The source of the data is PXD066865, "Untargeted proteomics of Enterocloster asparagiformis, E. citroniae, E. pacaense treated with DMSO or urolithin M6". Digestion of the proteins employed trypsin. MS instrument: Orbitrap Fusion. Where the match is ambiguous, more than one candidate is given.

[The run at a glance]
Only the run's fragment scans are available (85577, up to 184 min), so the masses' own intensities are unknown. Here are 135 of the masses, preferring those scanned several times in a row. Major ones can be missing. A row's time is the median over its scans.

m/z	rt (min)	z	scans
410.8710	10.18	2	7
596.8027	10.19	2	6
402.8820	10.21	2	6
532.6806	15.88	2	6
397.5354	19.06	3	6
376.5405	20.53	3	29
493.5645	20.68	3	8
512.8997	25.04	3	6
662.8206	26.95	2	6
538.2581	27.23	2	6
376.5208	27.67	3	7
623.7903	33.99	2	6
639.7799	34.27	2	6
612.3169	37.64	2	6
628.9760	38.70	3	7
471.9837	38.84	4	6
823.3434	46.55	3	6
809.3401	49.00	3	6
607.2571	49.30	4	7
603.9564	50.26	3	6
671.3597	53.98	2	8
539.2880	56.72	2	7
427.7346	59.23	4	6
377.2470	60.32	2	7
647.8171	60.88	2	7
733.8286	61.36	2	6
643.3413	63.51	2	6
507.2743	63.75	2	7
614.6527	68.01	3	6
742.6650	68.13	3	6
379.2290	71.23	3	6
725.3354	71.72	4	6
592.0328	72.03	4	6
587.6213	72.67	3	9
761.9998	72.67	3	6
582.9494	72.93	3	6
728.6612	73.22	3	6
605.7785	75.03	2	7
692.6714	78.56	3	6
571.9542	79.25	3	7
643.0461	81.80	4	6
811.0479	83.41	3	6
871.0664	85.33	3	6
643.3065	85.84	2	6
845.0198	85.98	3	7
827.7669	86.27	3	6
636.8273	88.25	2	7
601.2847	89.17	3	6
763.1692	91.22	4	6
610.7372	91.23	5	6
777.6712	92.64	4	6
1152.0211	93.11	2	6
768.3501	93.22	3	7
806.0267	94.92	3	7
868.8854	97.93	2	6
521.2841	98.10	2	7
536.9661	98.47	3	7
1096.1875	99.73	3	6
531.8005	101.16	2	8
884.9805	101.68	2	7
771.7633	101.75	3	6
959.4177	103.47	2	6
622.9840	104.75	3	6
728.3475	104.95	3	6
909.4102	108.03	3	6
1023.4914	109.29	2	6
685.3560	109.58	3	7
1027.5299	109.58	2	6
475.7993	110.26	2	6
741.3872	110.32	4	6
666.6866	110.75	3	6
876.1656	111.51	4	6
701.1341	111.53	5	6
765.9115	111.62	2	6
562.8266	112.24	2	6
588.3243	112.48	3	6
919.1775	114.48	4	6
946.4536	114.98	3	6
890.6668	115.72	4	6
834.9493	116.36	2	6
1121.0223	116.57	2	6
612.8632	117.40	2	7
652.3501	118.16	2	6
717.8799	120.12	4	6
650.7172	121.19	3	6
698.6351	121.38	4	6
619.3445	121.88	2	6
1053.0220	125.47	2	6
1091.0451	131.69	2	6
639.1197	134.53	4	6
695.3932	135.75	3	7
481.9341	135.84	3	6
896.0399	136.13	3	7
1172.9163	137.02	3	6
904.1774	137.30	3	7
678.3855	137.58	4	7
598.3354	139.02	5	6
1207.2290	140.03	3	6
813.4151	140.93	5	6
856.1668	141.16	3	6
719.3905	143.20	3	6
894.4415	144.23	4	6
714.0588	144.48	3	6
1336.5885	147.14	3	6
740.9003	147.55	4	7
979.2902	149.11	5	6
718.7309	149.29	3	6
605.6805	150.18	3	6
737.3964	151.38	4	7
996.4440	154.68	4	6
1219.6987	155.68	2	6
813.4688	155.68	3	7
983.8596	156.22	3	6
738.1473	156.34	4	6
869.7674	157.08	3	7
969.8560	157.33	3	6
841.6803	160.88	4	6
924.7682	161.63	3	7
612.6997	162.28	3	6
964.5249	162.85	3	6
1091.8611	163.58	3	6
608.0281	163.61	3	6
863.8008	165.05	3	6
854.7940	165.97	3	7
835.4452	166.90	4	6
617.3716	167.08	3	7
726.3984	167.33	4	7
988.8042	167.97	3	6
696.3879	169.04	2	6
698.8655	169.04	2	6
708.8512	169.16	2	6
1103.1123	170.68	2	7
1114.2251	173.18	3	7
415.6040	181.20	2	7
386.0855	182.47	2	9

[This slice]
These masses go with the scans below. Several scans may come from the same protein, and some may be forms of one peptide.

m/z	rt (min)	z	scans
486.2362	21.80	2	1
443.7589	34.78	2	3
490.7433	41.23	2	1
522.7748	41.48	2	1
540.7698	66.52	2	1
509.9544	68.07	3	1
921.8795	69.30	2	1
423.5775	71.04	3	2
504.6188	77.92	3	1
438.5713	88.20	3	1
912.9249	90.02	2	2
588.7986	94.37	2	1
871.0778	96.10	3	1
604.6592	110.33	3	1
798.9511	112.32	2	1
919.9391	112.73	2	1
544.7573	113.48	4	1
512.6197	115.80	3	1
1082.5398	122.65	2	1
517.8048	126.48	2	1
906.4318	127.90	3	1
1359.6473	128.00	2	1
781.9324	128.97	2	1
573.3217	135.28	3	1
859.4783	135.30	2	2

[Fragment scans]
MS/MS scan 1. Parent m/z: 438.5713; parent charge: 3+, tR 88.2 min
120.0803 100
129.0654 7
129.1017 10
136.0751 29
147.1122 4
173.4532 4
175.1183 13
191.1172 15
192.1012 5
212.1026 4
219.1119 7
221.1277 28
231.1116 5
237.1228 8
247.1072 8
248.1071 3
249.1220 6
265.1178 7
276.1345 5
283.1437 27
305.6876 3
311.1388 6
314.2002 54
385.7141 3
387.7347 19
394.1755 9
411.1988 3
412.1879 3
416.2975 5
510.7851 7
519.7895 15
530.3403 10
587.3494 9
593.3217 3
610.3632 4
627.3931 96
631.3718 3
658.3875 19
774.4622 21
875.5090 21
Leading candidate: GAFYTFPNIKR
P(correct): 99%
Marked peaks: imm(F) (120.08) | b2 (129.07) | imm(Y) (136.08) | y1 (175.12) | int(AF-CO) (191.12) | int(PN) (212.10) | int(AF) (219.11) | int(TF-CO) (221.13) | int(TF-H2O) (231.11) | int(YT-CO) (237.12) | int(YT-H2O) (247.11) | int(TF) (249.12) | int(YT) (265.12) | b3 (276.13) | int(FY-CO) (283.14) | y5-NH3++ (305.69) | int(FY) (311.14) | y5++ (314.20) | y6++ (387.73) | int(FYT-H2O) (394.18) | int(FYT) (412.19) | y3 (416.30) | y8-H2O++ (510.79) | y8++ (519.79) | y4 (530.34) | y9++ (593.32) | y5-NH3 (610.36) | y5 (627.39) | y6 (774.46) | y7 (875.51)

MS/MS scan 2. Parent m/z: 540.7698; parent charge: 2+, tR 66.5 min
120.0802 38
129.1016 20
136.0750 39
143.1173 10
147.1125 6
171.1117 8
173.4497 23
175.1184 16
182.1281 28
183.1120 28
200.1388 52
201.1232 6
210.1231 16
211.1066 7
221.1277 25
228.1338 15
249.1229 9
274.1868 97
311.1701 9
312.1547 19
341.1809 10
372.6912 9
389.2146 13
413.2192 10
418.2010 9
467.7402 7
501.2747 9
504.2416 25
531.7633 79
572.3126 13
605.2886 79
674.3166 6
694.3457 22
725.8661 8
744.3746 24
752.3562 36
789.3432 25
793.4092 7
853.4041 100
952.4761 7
Leading candidate: QVTFTDDVR
P(correct): 99%
Marked peaks: imm(F) (120.08) | y1 (175.12) | int(VT-H2O) (183.11) | a2 (200.14) | int(VT) (201.12) | b2-H2O (210.12) | b2-NH3 (211.11) | int(TF-CO) (221.13) | b2 (228.13) | int(TF) (249.12) | y2 (274.19) | b3-H2O (311.17) | b3-NH3 (312.15) | y3 (389.21) | y7-H2O++ (418.20) | y4 (504.24) | prec-H2O++ (531.76) | y5 (605.29) | b6-H2O (674.32) | y6 (752.36) | b7-H2O (789.34) | y7 (853.40) | y8 (952.48)

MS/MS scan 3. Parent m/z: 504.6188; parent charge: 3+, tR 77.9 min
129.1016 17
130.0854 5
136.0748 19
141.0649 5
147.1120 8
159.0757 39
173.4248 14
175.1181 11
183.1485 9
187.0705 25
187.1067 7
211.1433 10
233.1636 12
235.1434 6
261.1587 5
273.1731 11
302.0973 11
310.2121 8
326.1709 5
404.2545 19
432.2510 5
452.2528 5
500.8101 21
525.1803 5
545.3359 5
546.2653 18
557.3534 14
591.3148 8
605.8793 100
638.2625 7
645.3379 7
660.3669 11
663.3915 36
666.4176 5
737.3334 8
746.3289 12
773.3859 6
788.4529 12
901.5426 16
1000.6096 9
Leading candidate: DADPLVLKDLKER
P(correct): 99%
Marked peaks: a2 (159.08) | y1 (175.12) | int(PL-CO) (183.15) | b2 (187.07) | int(PL) (211.14) | y4++ (273.17) | b3 (302.10) | int(PLV) (310.21) | int(DPL) (326.17) | y10+++ (404.25) | y3 (432.25) | y8++ (500.81) | y4 (545.34) | y9++ (557.35) | y10++ (605.88) | y5 (660.37) | y11++ (663.39) | int(PLVLKD) (666.42) | y6 (788.45) | y7 (901.54) | y8 (1000.61)

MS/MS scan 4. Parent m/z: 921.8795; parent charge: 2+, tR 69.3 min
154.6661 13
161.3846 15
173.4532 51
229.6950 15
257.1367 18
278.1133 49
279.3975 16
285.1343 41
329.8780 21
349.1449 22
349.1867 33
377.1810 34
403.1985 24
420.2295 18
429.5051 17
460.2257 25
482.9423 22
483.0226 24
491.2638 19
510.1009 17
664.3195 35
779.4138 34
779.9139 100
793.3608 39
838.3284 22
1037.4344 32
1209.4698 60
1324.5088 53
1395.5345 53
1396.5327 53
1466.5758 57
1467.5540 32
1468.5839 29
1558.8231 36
Leading candidate: GGYVAADGDEDEGFGGNGR
P(correct): 99%
Marked peaks: b3 (278.11) | a4 (349.19) | b4 (377.18) | y4 (403.20) | y5 (460.23) | y7 (664.32) | y8 (793.36) | y10 (1037.43) | y12 (1209.47) | y13 (1324.51) | y14 (1395.53) | y14 M+1 (1396.53) | y15 (1466.58)

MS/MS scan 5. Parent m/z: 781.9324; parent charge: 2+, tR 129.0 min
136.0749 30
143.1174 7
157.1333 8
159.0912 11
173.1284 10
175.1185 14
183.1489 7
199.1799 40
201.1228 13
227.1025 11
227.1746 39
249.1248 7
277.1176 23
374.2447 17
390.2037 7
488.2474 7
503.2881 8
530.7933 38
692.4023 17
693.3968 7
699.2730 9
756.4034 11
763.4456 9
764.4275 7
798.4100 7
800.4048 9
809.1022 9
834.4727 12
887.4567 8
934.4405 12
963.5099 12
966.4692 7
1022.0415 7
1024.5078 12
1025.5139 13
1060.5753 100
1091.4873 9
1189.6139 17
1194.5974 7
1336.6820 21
Leading candidate: LIFEPEAAYLAAVR
P(correct): 99%
Marked peaks: imm(Y) (136.07) | y1 (175.12) | a2 (199.18) | int(EP) (227.10) | b2 (227.17) | int(FE-CO) (249.12) | int(FE) (277.12) | b3 (374.24) | int(IFE) (390.20) | b4 (503.29) | y10++ (530.79) | y6 (692.40) | y7 (763.45) | b7 (800.40) | y8 (834.47) | y9 (963.51) | y10 (1060.58) | y11 (1189.61) | y12 (1336.68)

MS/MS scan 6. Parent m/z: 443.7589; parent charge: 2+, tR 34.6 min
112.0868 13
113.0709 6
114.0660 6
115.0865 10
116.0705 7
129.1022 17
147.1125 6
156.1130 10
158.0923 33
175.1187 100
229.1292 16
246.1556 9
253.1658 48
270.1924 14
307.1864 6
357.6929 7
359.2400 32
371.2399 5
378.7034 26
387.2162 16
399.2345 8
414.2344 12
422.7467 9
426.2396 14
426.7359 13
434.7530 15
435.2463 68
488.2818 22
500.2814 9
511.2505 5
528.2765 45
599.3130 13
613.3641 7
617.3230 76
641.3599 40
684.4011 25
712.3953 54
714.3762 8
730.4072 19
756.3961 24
Leading candidate: LREELAR
P(correct): 90%
Marked peaks: imm(R-NH3) (112.09) | y1-NH3 (158.09) | y1 (175.12) | y2-NH3 (229.13) | y2 (246.16) | b2-NH3 (253.17) | b2 (270.19) | y3 (359.24) | a3 (371.24) | y6-NH3++ (378.70) | y6++ (387.22) | b3 (399.23) | prec-H2O++ (434.75) | prec-NH3++ (435.25) | y4 (488.28) | a4 (500.28) | b4-NH3 (511.25) | b4 (528.28) | y5-H2O (599.31) | a5 (613.36) | y5 (617.32) | b5 (641.36) | a6 (684.40) | b6 (712.40) | y6-NH3 (756.40)

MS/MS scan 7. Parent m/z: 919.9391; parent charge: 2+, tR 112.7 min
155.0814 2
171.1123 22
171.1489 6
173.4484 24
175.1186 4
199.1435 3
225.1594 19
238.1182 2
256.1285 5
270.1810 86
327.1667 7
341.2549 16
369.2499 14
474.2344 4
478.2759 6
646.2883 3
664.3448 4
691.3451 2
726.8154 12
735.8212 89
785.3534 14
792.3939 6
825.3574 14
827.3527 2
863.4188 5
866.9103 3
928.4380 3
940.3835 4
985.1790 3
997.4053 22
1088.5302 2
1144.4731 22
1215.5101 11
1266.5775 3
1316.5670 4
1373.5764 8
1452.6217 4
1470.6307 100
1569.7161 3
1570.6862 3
Leading candidate: VAVVPGTAFGDC[+58.0055]GEGFVR
P(correct): 90%
Marked peaks: int(PG) (155.08) | b2 (171.11) | int(VV-CO) (171.15) | y1 (175.12) | int(VV) (199.14) | int(PGT-H2O) (238.12) | int(PGT) (256.13) | b3 (270.18) | int(PGTA) (327.17) | a4 (341.25) | b4 (369.25) | int(PGTAF) (474.23) | y4 (478.28) | y6 (664.34) | y14-H2O++ (726.82) | y14++ (735.82) | y15++ (785.35) | y7 (825.36) | y8 (940.38) | y9 (997.41) | y10 (1144.47) | y11 (1215.51) | y12 (1316.57) | y13 (1373.58) | y14-H2O (1452.62) | y14 (1470.63)

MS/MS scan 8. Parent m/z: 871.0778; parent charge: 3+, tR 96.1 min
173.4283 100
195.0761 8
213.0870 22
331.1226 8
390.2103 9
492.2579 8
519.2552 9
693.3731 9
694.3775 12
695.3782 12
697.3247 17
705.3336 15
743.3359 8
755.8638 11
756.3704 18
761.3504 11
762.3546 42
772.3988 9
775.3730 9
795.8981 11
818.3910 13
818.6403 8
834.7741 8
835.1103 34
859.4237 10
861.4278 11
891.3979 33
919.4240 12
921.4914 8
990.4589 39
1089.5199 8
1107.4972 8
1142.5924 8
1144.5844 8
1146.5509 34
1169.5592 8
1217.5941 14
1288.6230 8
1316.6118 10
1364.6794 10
Leading candidate: RFSTPDASGSTSQAAGVVEGWEAGSR via the M+1 peak
P(correct): 99%
Marked peaks: int(PD) (213.09) | int(DASG) (331.12) | y4 (390.21) | b4 (492.26) | y5 (519.26) | b14++ (697.32) | y6 (705.33) | b16++ (761.35) | y7 (762.35) | b7 (775.37) | y8 (891.40) | b9 (919.42) | y9 (990.46) | y10 (1089.52) | b11 (1107.50) | y11 (1146.55) | y12 (1217.59) | y13 (1288.62)

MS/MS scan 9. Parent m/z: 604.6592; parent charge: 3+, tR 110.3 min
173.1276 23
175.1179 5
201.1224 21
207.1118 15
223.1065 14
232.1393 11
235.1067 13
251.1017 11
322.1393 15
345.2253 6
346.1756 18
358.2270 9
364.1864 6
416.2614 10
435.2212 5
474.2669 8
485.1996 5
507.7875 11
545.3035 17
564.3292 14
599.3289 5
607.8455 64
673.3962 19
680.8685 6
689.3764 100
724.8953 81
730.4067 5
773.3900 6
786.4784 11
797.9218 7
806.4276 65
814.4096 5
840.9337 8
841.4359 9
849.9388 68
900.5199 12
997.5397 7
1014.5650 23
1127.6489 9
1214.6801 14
Leading candidate: ISYAYSLNNLKEALGR
P(correct): 99%
Marked peaks: a2 (173.13) | y1 (175.12) | b2 (201.12) | int(YA-CO) (207.11) | int(SY-CO) (223.11) | y2 (232.14) | int(YA) (235.11) | int(SY) (251.10) | int(SYA) (322.14) | y3 (345.23) | b3-H2O (346.18) | b3 (364.19) | y4 (416.26) | b4 (435.22) | int(SYAY) (485.20) | y9++ (507.79) | y5 (545.30) | y10++ (564.33) | y11-NH3++ (599.33) | y11++ (607.85) | y6 (673.40) | y12-NH3++ (680.87) | y12++ (689.38) | y13++ (724.90) | y7 (786.48) | y14-NH3++ (797.92) | y14++ (806.43) | y15-H2O++ (840.93) | y15-NH3++ (841.44) | y15++ (849.94) | y8 (900.52) | y9-NH3 (997.54) | y9 (1014.57) | y10 (1127.65) | y11 (1214.68)

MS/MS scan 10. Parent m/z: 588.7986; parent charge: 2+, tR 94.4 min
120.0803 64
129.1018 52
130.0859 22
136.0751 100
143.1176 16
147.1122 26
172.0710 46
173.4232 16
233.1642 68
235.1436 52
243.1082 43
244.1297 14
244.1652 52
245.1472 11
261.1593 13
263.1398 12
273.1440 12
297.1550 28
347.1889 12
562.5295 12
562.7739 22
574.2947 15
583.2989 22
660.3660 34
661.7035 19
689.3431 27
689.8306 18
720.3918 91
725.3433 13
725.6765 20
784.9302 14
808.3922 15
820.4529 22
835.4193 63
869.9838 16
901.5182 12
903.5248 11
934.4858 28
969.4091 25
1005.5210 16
Leading candidate: GNAVDPFDTLK
P(correct): 99%
Marked peaks: imm(F) (120.08) | y1-H2O (129.10) | y1-NH3 (130.09) | y1 (147.11) | b2 (172.07) | b3 (243.11) | y6 (720.39) | y7 (835.42) | y8 (934.49) | y9 (1005.52)

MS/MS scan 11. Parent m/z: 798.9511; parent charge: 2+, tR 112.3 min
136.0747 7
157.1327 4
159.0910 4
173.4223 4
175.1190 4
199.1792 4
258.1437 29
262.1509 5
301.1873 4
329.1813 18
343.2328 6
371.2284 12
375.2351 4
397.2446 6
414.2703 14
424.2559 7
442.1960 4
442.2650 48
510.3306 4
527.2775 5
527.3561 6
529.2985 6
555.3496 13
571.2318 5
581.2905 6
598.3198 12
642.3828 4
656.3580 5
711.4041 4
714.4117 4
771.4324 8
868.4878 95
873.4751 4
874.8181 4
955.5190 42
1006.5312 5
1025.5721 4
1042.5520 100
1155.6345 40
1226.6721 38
Leading candidate: SGLIAISSPGPEILSR
P(correct): 99%
Marked peaks: y1 (175.12) | b3 (258.14) | y2 (262.15) | a4 (343.23) | b4 (371.23) | y3 (375.24) | a5 (414.27) | b5-H2O (424.26) | b5 (442.27) | a6 (527.36) | b6 (555.35) | b7 (642.38) | b8-H2O (711.40) | y6 (714.41) | y7 (771.43) | y8 (868.49) | y9 (955.52) | y10 (1042.55) | y11 (1155.63) | y12 (1226.67)

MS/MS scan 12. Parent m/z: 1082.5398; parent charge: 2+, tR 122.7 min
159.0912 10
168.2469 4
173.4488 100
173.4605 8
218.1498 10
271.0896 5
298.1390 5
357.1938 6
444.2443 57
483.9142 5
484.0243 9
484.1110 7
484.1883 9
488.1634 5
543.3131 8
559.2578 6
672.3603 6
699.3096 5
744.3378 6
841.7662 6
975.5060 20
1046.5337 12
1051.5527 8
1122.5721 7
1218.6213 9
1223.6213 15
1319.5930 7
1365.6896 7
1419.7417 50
Leading candidate: not identified

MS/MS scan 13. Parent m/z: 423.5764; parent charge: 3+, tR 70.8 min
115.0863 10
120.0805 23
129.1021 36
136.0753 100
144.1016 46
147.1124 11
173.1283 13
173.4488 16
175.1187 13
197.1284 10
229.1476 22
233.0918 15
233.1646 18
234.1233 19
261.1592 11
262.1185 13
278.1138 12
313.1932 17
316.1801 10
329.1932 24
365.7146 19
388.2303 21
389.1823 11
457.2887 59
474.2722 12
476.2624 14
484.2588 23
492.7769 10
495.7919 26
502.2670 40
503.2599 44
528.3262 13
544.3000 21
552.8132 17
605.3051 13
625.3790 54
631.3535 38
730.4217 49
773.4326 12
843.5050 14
Leading candidate: AAPGFSLPAPGRK
P(correct): 75%
Competing matches: none of these (25%)
Marked peaks: a2 (115.09) | imm(F) (120.08) | y1-H2O (129.10) | y1 (147.11) | y4++ (229.15) | y6++ (313.19) | int(PGFS) (389.18) | y4 (457.29) | int(PGFSL) (502.27) | y5 (528.33) | y6 (625.38)
Looks chimeric with: YNFIVKDVNR [z=3] - y1 (175.12) | b2 (278.11) | y3 (388.23) | y4 (503.26) | y5 (631.35) | y6 (730.42) | y7 (843.51)

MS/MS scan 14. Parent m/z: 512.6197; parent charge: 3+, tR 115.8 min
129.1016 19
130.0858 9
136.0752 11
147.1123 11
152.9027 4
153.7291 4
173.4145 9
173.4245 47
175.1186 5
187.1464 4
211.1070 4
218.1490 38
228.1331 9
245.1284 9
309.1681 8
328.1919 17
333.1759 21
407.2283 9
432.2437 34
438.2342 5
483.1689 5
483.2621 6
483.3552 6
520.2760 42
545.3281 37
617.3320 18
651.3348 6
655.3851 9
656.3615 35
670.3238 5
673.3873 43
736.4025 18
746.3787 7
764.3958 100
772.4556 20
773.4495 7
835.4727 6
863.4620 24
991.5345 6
Leading candidate: KYDLPFVQLVDAK
P(correct): 99%
Marked peaks: y1-H2O (129.10) | y1-NH3 (130.09) | imm(Y) (136.08) | y1 (147.11) | y2 (218.15) | int(VQ) (228.13) | int(PF) (245.13) | b5++ (309.17) | y6-H2O++ (328.19) | y3 (333.18) | y4 (432.24) | b4 (520.28) | y5 (545.33) | b5 (617.33) | b11-NH3++ (651.33) | y6-NH3 (656.36) | y6 (673.39) | a6 (736.40) | b6-H2O (746.38) | b6 (764.40) | y7 (772.46) | a7 (835.47) | b7 (863.46)

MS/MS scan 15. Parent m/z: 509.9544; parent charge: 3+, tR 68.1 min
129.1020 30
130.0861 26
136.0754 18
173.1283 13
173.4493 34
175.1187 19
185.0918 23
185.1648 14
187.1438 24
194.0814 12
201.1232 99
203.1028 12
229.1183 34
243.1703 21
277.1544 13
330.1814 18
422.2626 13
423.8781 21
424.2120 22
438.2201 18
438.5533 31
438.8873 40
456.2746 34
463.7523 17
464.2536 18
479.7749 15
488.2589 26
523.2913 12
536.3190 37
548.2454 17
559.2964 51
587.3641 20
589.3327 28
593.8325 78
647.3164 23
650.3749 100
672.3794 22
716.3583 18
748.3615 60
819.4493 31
Leading candidate: DLLDLDQKGQVKR
P(correct): 99%
Marked peaks: y1 (175.12) | a2 (201.12) | b2 (229.12) | y7++ (422.26) | y8++ (479.77) | y9++ (536.32) | y5 (587.36) | y10++ (593.83) | y11++ (650.37)

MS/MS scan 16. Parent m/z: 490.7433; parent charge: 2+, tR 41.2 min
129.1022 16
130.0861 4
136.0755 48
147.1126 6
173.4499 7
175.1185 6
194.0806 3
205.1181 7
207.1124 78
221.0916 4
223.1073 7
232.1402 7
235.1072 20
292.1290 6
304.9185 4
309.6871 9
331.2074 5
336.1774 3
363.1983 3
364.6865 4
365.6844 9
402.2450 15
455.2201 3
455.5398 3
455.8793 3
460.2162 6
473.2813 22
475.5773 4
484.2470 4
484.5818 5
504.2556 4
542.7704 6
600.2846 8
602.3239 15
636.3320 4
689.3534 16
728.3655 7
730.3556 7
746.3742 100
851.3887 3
Leading candidate: AYGSEAAVGR
P(correct): 99%
Marked peaks: imm(Y) (136.08) | y1 (175.12) | a2 (207.11) | int(YG) (221.09) | y2 (232.14) | b2 (235.11) | b3 (292.13) | y3 (331.21) | y7-H2O++ (336.18) | y8-H2O++ (364.69) | y4 (402.25) | y9++ (455.22) | y5 (473.28) | y6 (602.32) | y7 (689.35) | y8-H2O (728.37) | y8 (746.37)

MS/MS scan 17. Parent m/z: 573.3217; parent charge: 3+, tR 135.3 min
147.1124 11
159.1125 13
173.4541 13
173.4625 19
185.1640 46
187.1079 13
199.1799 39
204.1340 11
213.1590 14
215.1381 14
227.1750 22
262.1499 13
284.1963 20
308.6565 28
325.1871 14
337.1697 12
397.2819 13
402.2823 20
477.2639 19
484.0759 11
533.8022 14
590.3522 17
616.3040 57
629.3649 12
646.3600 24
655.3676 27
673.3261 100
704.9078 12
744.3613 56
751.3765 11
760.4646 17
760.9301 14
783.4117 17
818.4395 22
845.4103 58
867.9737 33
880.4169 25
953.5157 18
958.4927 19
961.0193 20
Leading candidate: LLGLISYLTAGPQESR
P(correct): 99%
Marked peaks: a2 (199.18) | int(LT) (215.14) | b2 (227.18) | y2 (262.15) | b3 (284.20) | y5++ (308.66) | y6++ (337.17) | b4 (397.28) | y5 (616.30) | y6 (673.33) | y7 (744.36) | b7 (760.46) | y8 (845.41) | y9 (958.49)

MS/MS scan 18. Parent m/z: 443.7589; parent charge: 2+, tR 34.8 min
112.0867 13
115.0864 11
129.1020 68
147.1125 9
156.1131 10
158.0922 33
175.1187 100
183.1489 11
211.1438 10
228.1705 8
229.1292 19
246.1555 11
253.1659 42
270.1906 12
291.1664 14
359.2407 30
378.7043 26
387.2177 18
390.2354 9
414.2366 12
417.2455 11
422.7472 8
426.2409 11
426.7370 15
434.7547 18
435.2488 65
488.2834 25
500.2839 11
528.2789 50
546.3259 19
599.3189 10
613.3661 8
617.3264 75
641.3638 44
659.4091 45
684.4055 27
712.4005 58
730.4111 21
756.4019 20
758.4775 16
Same precursor as scan 6 and at about the same time. Shared peaks include scan 6's b5, b6, y1, y2, y3, y4, y5 and y6++.
Leading candidate: LREELAR
P(correct): 90%
Marked peaks: imm(R-NH3) (112.09) | y1-NH3 (158.09) | y1 (175.12) | y2-NH3 (229.13) | y2 (246.16) | b2-NH3 (253.17) | b2 (270.19) | y3 (359.24) | y6-NH3++ (378.70) | y6++ (387.22) | prec-H2O++ (434.75) | prec-NH3++ (435.25) | y4 (488.28) | a4 (500.28) | b4 (528.28) | y5-H2O (599.32) | a5 (613.37) | y5 (617.33) | b5 (641.36) | a6 (684.41) | b6 (712.40) | y6-NH3 (756.40)
Looks chimeric with: KVIGVVSGK [z=2] - y1 (147.11) | b2 (228.17) | y3 (291.17) | y4 (390.24) | y6 (546.33) | y7 (659.41) | y8 (758.48)

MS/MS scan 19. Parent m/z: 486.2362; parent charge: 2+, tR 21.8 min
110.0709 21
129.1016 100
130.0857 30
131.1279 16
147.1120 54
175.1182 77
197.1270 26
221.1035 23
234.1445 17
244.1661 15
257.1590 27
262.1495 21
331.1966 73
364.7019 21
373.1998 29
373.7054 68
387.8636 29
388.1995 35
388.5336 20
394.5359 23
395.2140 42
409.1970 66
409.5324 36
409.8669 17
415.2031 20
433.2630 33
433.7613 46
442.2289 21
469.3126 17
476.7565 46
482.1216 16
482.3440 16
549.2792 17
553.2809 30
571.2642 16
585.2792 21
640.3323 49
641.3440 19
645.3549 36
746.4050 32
Leading candidate: unknown

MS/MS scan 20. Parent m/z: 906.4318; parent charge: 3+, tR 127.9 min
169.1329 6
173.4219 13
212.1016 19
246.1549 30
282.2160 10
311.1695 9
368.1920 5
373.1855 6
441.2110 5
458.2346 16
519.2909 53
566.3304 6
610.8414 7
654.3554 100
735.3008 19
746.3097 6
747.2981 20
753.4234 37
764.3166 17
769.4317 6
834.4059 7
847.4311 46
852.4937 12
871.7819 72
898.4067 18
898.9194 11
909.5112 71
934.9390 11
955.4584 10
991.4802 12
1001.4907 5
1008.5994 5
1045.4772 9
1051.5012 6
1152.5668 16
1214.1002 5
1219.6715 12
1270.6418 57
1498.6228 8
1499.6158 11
Leading candidate: AGAESANYPFC[+58.0055]TIDPNVGVVPVPDAR
P(correct): 90%
Marked peaks: int(PN) (212.10) | y2 (246.15) | int(PNV) (311.17) | int(PNVG) (368.19) | y4-NH3 (441.21) | y4 (458.23) | int(PNVGVV) (566.33) | y6 (654.36) | int(PFC[+58.0055]TID) (735.30) | b8-H2O (746.31) | b8-NH3 (747.30) | y7 (753.42) | b8 (764.32) | y8 (852.49) | y9 (909.51) | y12 (1219.67) | b14 (1498.62) | b14 M+1 (1499.62)

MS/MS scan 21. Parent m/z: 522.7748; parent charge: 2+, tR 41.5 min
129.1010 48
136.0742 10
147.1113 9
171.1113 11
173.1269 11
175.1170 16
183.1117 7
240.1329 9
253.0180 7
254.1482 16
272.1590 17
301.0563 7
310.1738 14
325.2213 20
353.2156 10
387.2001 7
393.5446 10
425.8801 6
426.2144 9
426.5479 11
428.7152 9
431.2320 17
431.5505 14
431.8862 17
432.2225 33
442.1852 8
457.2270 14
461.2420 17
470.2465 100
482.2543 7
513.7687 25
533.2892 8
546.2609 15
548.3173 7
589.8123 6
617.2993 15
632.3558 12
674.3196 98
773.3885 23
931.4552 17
Leading candidate: IGTVGADAANR
P(correct): 99%
Marked peaks: b2 (171.11) | y1 (175.12) | b3-H2O (254.15) | b3 (272.16) | b4-H2O (353.22) | y8++ (387.20) | y9-H2O++ (428.72) | y4 (431.23) | y10-H2O++ (457.23) | prec-H2O++ (513.77) | y5 (546.26) | y6 (617.30) | y7 (674.32) | y8 (773.39) | y10 (931.46)

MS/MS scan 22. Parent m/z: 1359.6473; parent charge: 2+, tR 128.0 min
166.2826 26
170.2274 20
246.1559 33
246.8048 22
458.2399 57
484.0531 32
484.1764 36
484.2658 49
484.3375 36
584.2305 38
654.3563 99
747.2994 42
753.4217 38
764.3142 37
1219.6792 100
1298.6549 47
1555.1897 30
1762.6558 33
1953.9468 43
Leading candidate: AGAESANYPFC[+58.0055]TIDPNVGVVPVPDAR via the M+1 peak
P(correct): 60%
Competing matches: none of these (40%)
Marked peaks: y2 (246.16) | y4 (458.24) | b7-NH3 (584.23) | y6 (654.36) | b8-NH3 (747.30) | y7 (753.42) | b8 (764.31) | y12 (1219.68) | y18 (1953.95)

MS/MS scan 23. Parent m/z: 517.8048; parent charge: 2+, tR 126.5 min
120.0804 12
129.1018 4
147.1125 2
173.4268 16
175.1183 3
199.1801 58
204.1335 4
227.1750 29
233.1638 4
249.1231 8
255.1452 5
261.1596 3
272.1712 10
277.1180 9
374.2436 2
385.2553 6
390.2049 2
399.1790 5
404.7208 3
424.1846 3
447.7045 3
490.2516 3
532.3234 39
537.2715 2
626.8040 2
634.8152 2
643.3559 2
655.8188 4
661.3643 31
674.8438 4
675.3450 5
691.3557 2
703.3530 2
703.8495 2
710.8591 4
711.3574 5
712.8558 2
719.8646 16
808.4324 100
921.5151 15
Leading candidate: ILFEFLPR
P(correct): 99%
Marked peaks: imm(F) (120.08) | y1 (175.12) | a2 (199.18) | b2 (227.18) | int(LF-CO) (233.16) | int(FE-CO) (249.12) | y2-NH3 (255.15) | int(LF) (261.16) | y2 (272.17) | int(FE) (277.12) | b3 (374.24) | y3 (385.26) | int(LFE) (390.20) | y6++ (404.72) | int(FEF) (424.18) | y4 (532.32) | int(LFEF) (537.27) | y5-H2O (643.36) | y5 (661.36) | y6 (808.43) | y7 (921.52)

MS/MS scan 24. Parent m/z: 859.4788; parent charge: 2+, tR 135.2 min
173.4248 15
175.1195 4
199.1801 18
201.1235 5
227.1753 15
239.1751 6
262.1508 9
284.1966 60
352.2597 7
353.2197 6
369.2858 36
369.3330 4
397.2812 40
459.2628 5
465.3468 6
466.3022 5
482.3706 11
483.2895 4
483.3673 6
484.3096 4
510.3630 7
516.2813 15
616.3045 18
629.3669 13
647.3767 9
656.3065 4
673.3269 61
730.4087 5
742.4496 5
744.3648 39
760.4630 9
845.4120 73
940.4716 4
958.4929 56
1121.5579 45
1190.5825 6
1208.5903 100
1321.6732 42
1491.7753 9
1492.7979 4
Same neutral mass as scan 17, in a different charge state and at about the same time. The peaks in common include that scan's b4, b7, y2, y5, y6, y7, y8 and y9.
Leading candidate: LLGLISYLTAGPQESR
P(correct): 99%
Marked peaks: y1 (175.12) | a2 (199.18) | int(IS) (201.12) | b2 (227.18) | y2 (262.15) | b3 (284.20) | a4 (369.29) | b4 (397.28) | a5 (482.37) | b5 (510.36) | y5 (616.30) | y6 (673.33) | b7-H2O (742.45) | y7 (744.36) | b7 (760.46) | y8 (845.41) | y9 (958.49) | y10 (1121.56) | y11-H2O (1190.58) | y11 (1208.59) | y12 (1321.67) | y14 (1491.78)

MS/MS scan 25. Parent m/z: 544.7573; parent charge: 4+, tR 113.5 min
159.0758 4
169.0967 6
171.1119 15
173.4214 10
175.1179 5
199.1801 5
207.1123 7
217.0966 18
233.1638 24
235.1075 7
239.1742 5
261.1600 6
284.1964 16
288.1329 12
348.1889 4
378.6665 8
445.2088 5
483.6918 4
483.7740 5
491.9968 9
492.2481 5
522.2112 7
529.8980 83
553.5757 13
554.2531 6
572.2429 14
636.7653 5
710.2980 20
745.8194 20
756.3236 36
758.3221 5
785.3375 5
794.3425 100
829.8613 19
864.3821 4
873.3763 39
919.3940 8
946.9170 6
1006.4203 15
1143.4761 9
Leading candidate: GLLFSAPAFEHSYPHC[+58.0055]WR
P(correct): 90%
Marked peaks: int(SA) (159.08) | int(AP) (169.10) | b2 (171.11) | y1 (175.12) | int(FS-CO) (207.11) | int(FS-H2O) (217.10) | int(LF-CO) (233.16) | int(FS) (235.11) | int(LF) (261.16) | b3 (284.20) | int(LFS) (348.19) | y5++ (378.67) | int(PAFE) (445.21) | y3 (522.21) | y12+++ (529.90) | y13+++ (553.58) | y8++ (572.24) | y9++ (636.77) | y10++ (710.30) | y11++ (745.82) | y5 (756.32) | y12-H2O++ (785.34) | y12++ (794.34) | y13++ (829.86) | y14++ (873.38) | y6 (919.39) | y15++ (946.92) | y7 (1006.42) | y8 (1143.48)

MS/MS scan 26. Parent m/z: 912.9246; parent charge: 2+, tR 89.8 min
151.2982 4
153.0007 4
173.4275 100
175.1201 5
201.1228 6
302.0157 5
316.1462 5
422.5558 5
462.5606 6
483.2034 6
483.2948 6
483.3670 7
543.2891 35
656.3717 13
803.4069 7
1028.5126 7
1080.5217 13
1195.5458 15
Leading candidate: TVDSNLDNYM(ox)IPEAAR
P(correct): 99%
Marked peaks: y1 (175.12) | b2 (201.12) | b3 (316.15) | y5 (543.29) | y6 (656.37) | y7 (803.41) | y9 (1080.52) | y10 (1195.55)

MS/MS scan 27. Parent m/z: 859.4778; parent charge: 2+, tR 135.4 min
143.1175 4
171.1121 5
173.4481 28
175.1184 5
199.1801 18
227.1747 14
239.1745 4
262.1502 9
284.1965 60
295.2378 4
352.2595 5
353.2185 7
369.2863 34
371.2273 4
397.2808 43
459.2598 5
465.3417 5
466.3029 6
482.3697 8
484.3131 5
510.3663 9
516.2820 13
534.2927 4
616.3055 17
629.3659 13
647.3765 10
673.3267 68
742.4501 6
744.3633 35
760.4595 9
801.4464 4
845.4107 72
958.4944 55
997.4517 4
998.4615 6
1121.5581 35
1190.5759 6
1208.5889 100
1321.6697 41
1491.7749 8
The same precursor as scan 24 and at about the same time. Shared peaks include scan 24's y6, y7, y8, y9, y10, y11, y12 and y14.
Leading candidate: LLGLISYLTAGPQESR
P(correct): 99%
Marked peaks: int(LG-CO) (143.12) | int(LG) (171.11) | y1 (175.12) | a2 (199.18) | b2 (227.17) | y2 (262.15) | b3 (284.20) | a4 (369.29) | int(GLIS) (371.23) | b4 (397.28) | a5 (482.37) | b5 (510.37) | y5 (616.31) | y6 (673.33) | b7-H2O (742.45) | y7 (744.36) | b7 (760.46) | y8 (845.41) | y9 (958.49) | y10 (1121.56) | y11-H2O (1190.58) | y11 (1208.59) | y12 (1321.67) | y14 (1491.77)

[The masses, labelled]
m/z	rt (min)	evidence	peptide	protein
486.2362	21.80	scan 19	no label	-
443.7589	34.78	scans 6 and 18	LREELAR	Glyoxylate carboligase (A0AA41K554)
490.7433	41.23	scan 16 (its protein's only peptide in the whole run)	AYGSEAAVGR	Oxidoreductase, aldo/keto reductase family protein (C0CVQ2) (rests on one peptide)
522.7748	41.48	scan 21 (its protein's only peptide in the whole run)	IGTVGADAANR	Alpha amylase, catalytic domain protein (C0DBF7) (rests on one peptide)
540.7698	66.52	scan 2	QVTFTDDVR	ileS
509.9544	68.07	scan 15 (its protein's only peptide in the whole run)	DLLDLDQKGQVKR	Lactose phosphotransferase system repressor (A0A3E2VCG5) (rests on one peptide)
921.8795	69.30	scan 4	GGYVAADGDEDEGFGGNGR	Isopentenyl-diphosphate delta-isomerase (C0D5B6)
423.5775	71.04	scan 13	AAPGFSLPAPGRK (uncertain)	Isopentenyl-diphosphate delta-isomerase (C0D5B6), if the peptide is right
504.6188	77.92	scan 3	DADPLVLKDLKER	ileS
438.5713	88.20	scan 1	GAFYTFPNIKR	Aminotransferase (A0A3E2VC13)
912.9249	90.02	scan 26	TVDSNLDNYM(ox)IPEAAR	ileS
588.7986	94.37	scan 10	GNAVDPFDTLK	ileS
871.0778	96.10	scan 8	RFSTPDASGSTSQAAGVVEGWEAGSR via the M+1 peak	Isopentenyl-diphosphate delta-isomerase (C0D5B6)
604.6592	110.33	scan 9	ISYAYSLNNLKEALGR	Aminotransferase (A0A3E2VC13)
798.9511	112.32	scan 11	SGLIAISSPGPEILSR	Isopentenyl-diphosphate delta-isomerase (C0D5B6)
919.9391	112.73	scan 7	VAVVPGTAFGDC[+58.0055]GEGFVR	Aminotransferase (A0A3E2VC13)
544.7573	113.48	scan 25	GLLFSAPAFEHSYPHC[+58.0055]WR	ileS
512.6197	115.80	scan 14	KYDLPFVQLVDAK	ileS
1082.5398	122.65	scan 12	no label	-
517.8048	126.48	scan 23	ILFEFLPR	Isopentenyl-diphosphate delta-isomerase (C0D5B6)
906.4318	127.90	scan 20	AGAESANYPFC[+58.0055]TIDPNVGVVPVPDAR	ychF
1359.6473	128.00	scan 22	AGAESANYPFC[+58.0055]TIDPNVGVVPVPDAR via the M+1 peak (uncertain)	ychF, if the peptide is right
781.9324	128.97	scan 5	LIFEPEAAYLAAVR	FCD domain protein (C0D5V4)
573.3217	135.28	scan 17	LLGLISYLTAGPQESR	ychF
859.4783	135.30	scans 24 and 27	LLGLISYLTAGPQESR	ychF

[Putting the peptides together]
- Scans 1, 7 and 9: 3 peptides of Aminotransferase (ABID13_002399, A0A3E2VC13, Enterocloster citroniae). These scans cover residues 317-327 and 345-378 of its 390 residues.
- Scans 2, 3, 10, 14, 25 and 26: 6 peptides of Isoleucine--tRNA ligase (ileS, C0D3N2, [Clostridium] asparagiforme). These scans cover residues 337-349, 365-395, 600-610, 694-709 and 857-865 of its 1044 residues.
- Scans 4, 8, 11 and 23: 4 peptides of Isopentenyl-diphosphate delta-isomerase (CLOSTASPAR_04462, C0D5B6, [Clostridium] asparagiforme). These scans cover residues 102-117, 150-157, 320-345 and 474-492 of its 566 residues. Scan 13 may belong here too.
- Scans 17, 20, 24 and 27: 2 peptides of Ribosome-binding ATPase YchF (ychF, C0D357, [Clostridium] asparagiforme). These scans cover residues 23-48 and 278-293 of its 365 residues. Scan 22 may belong here too.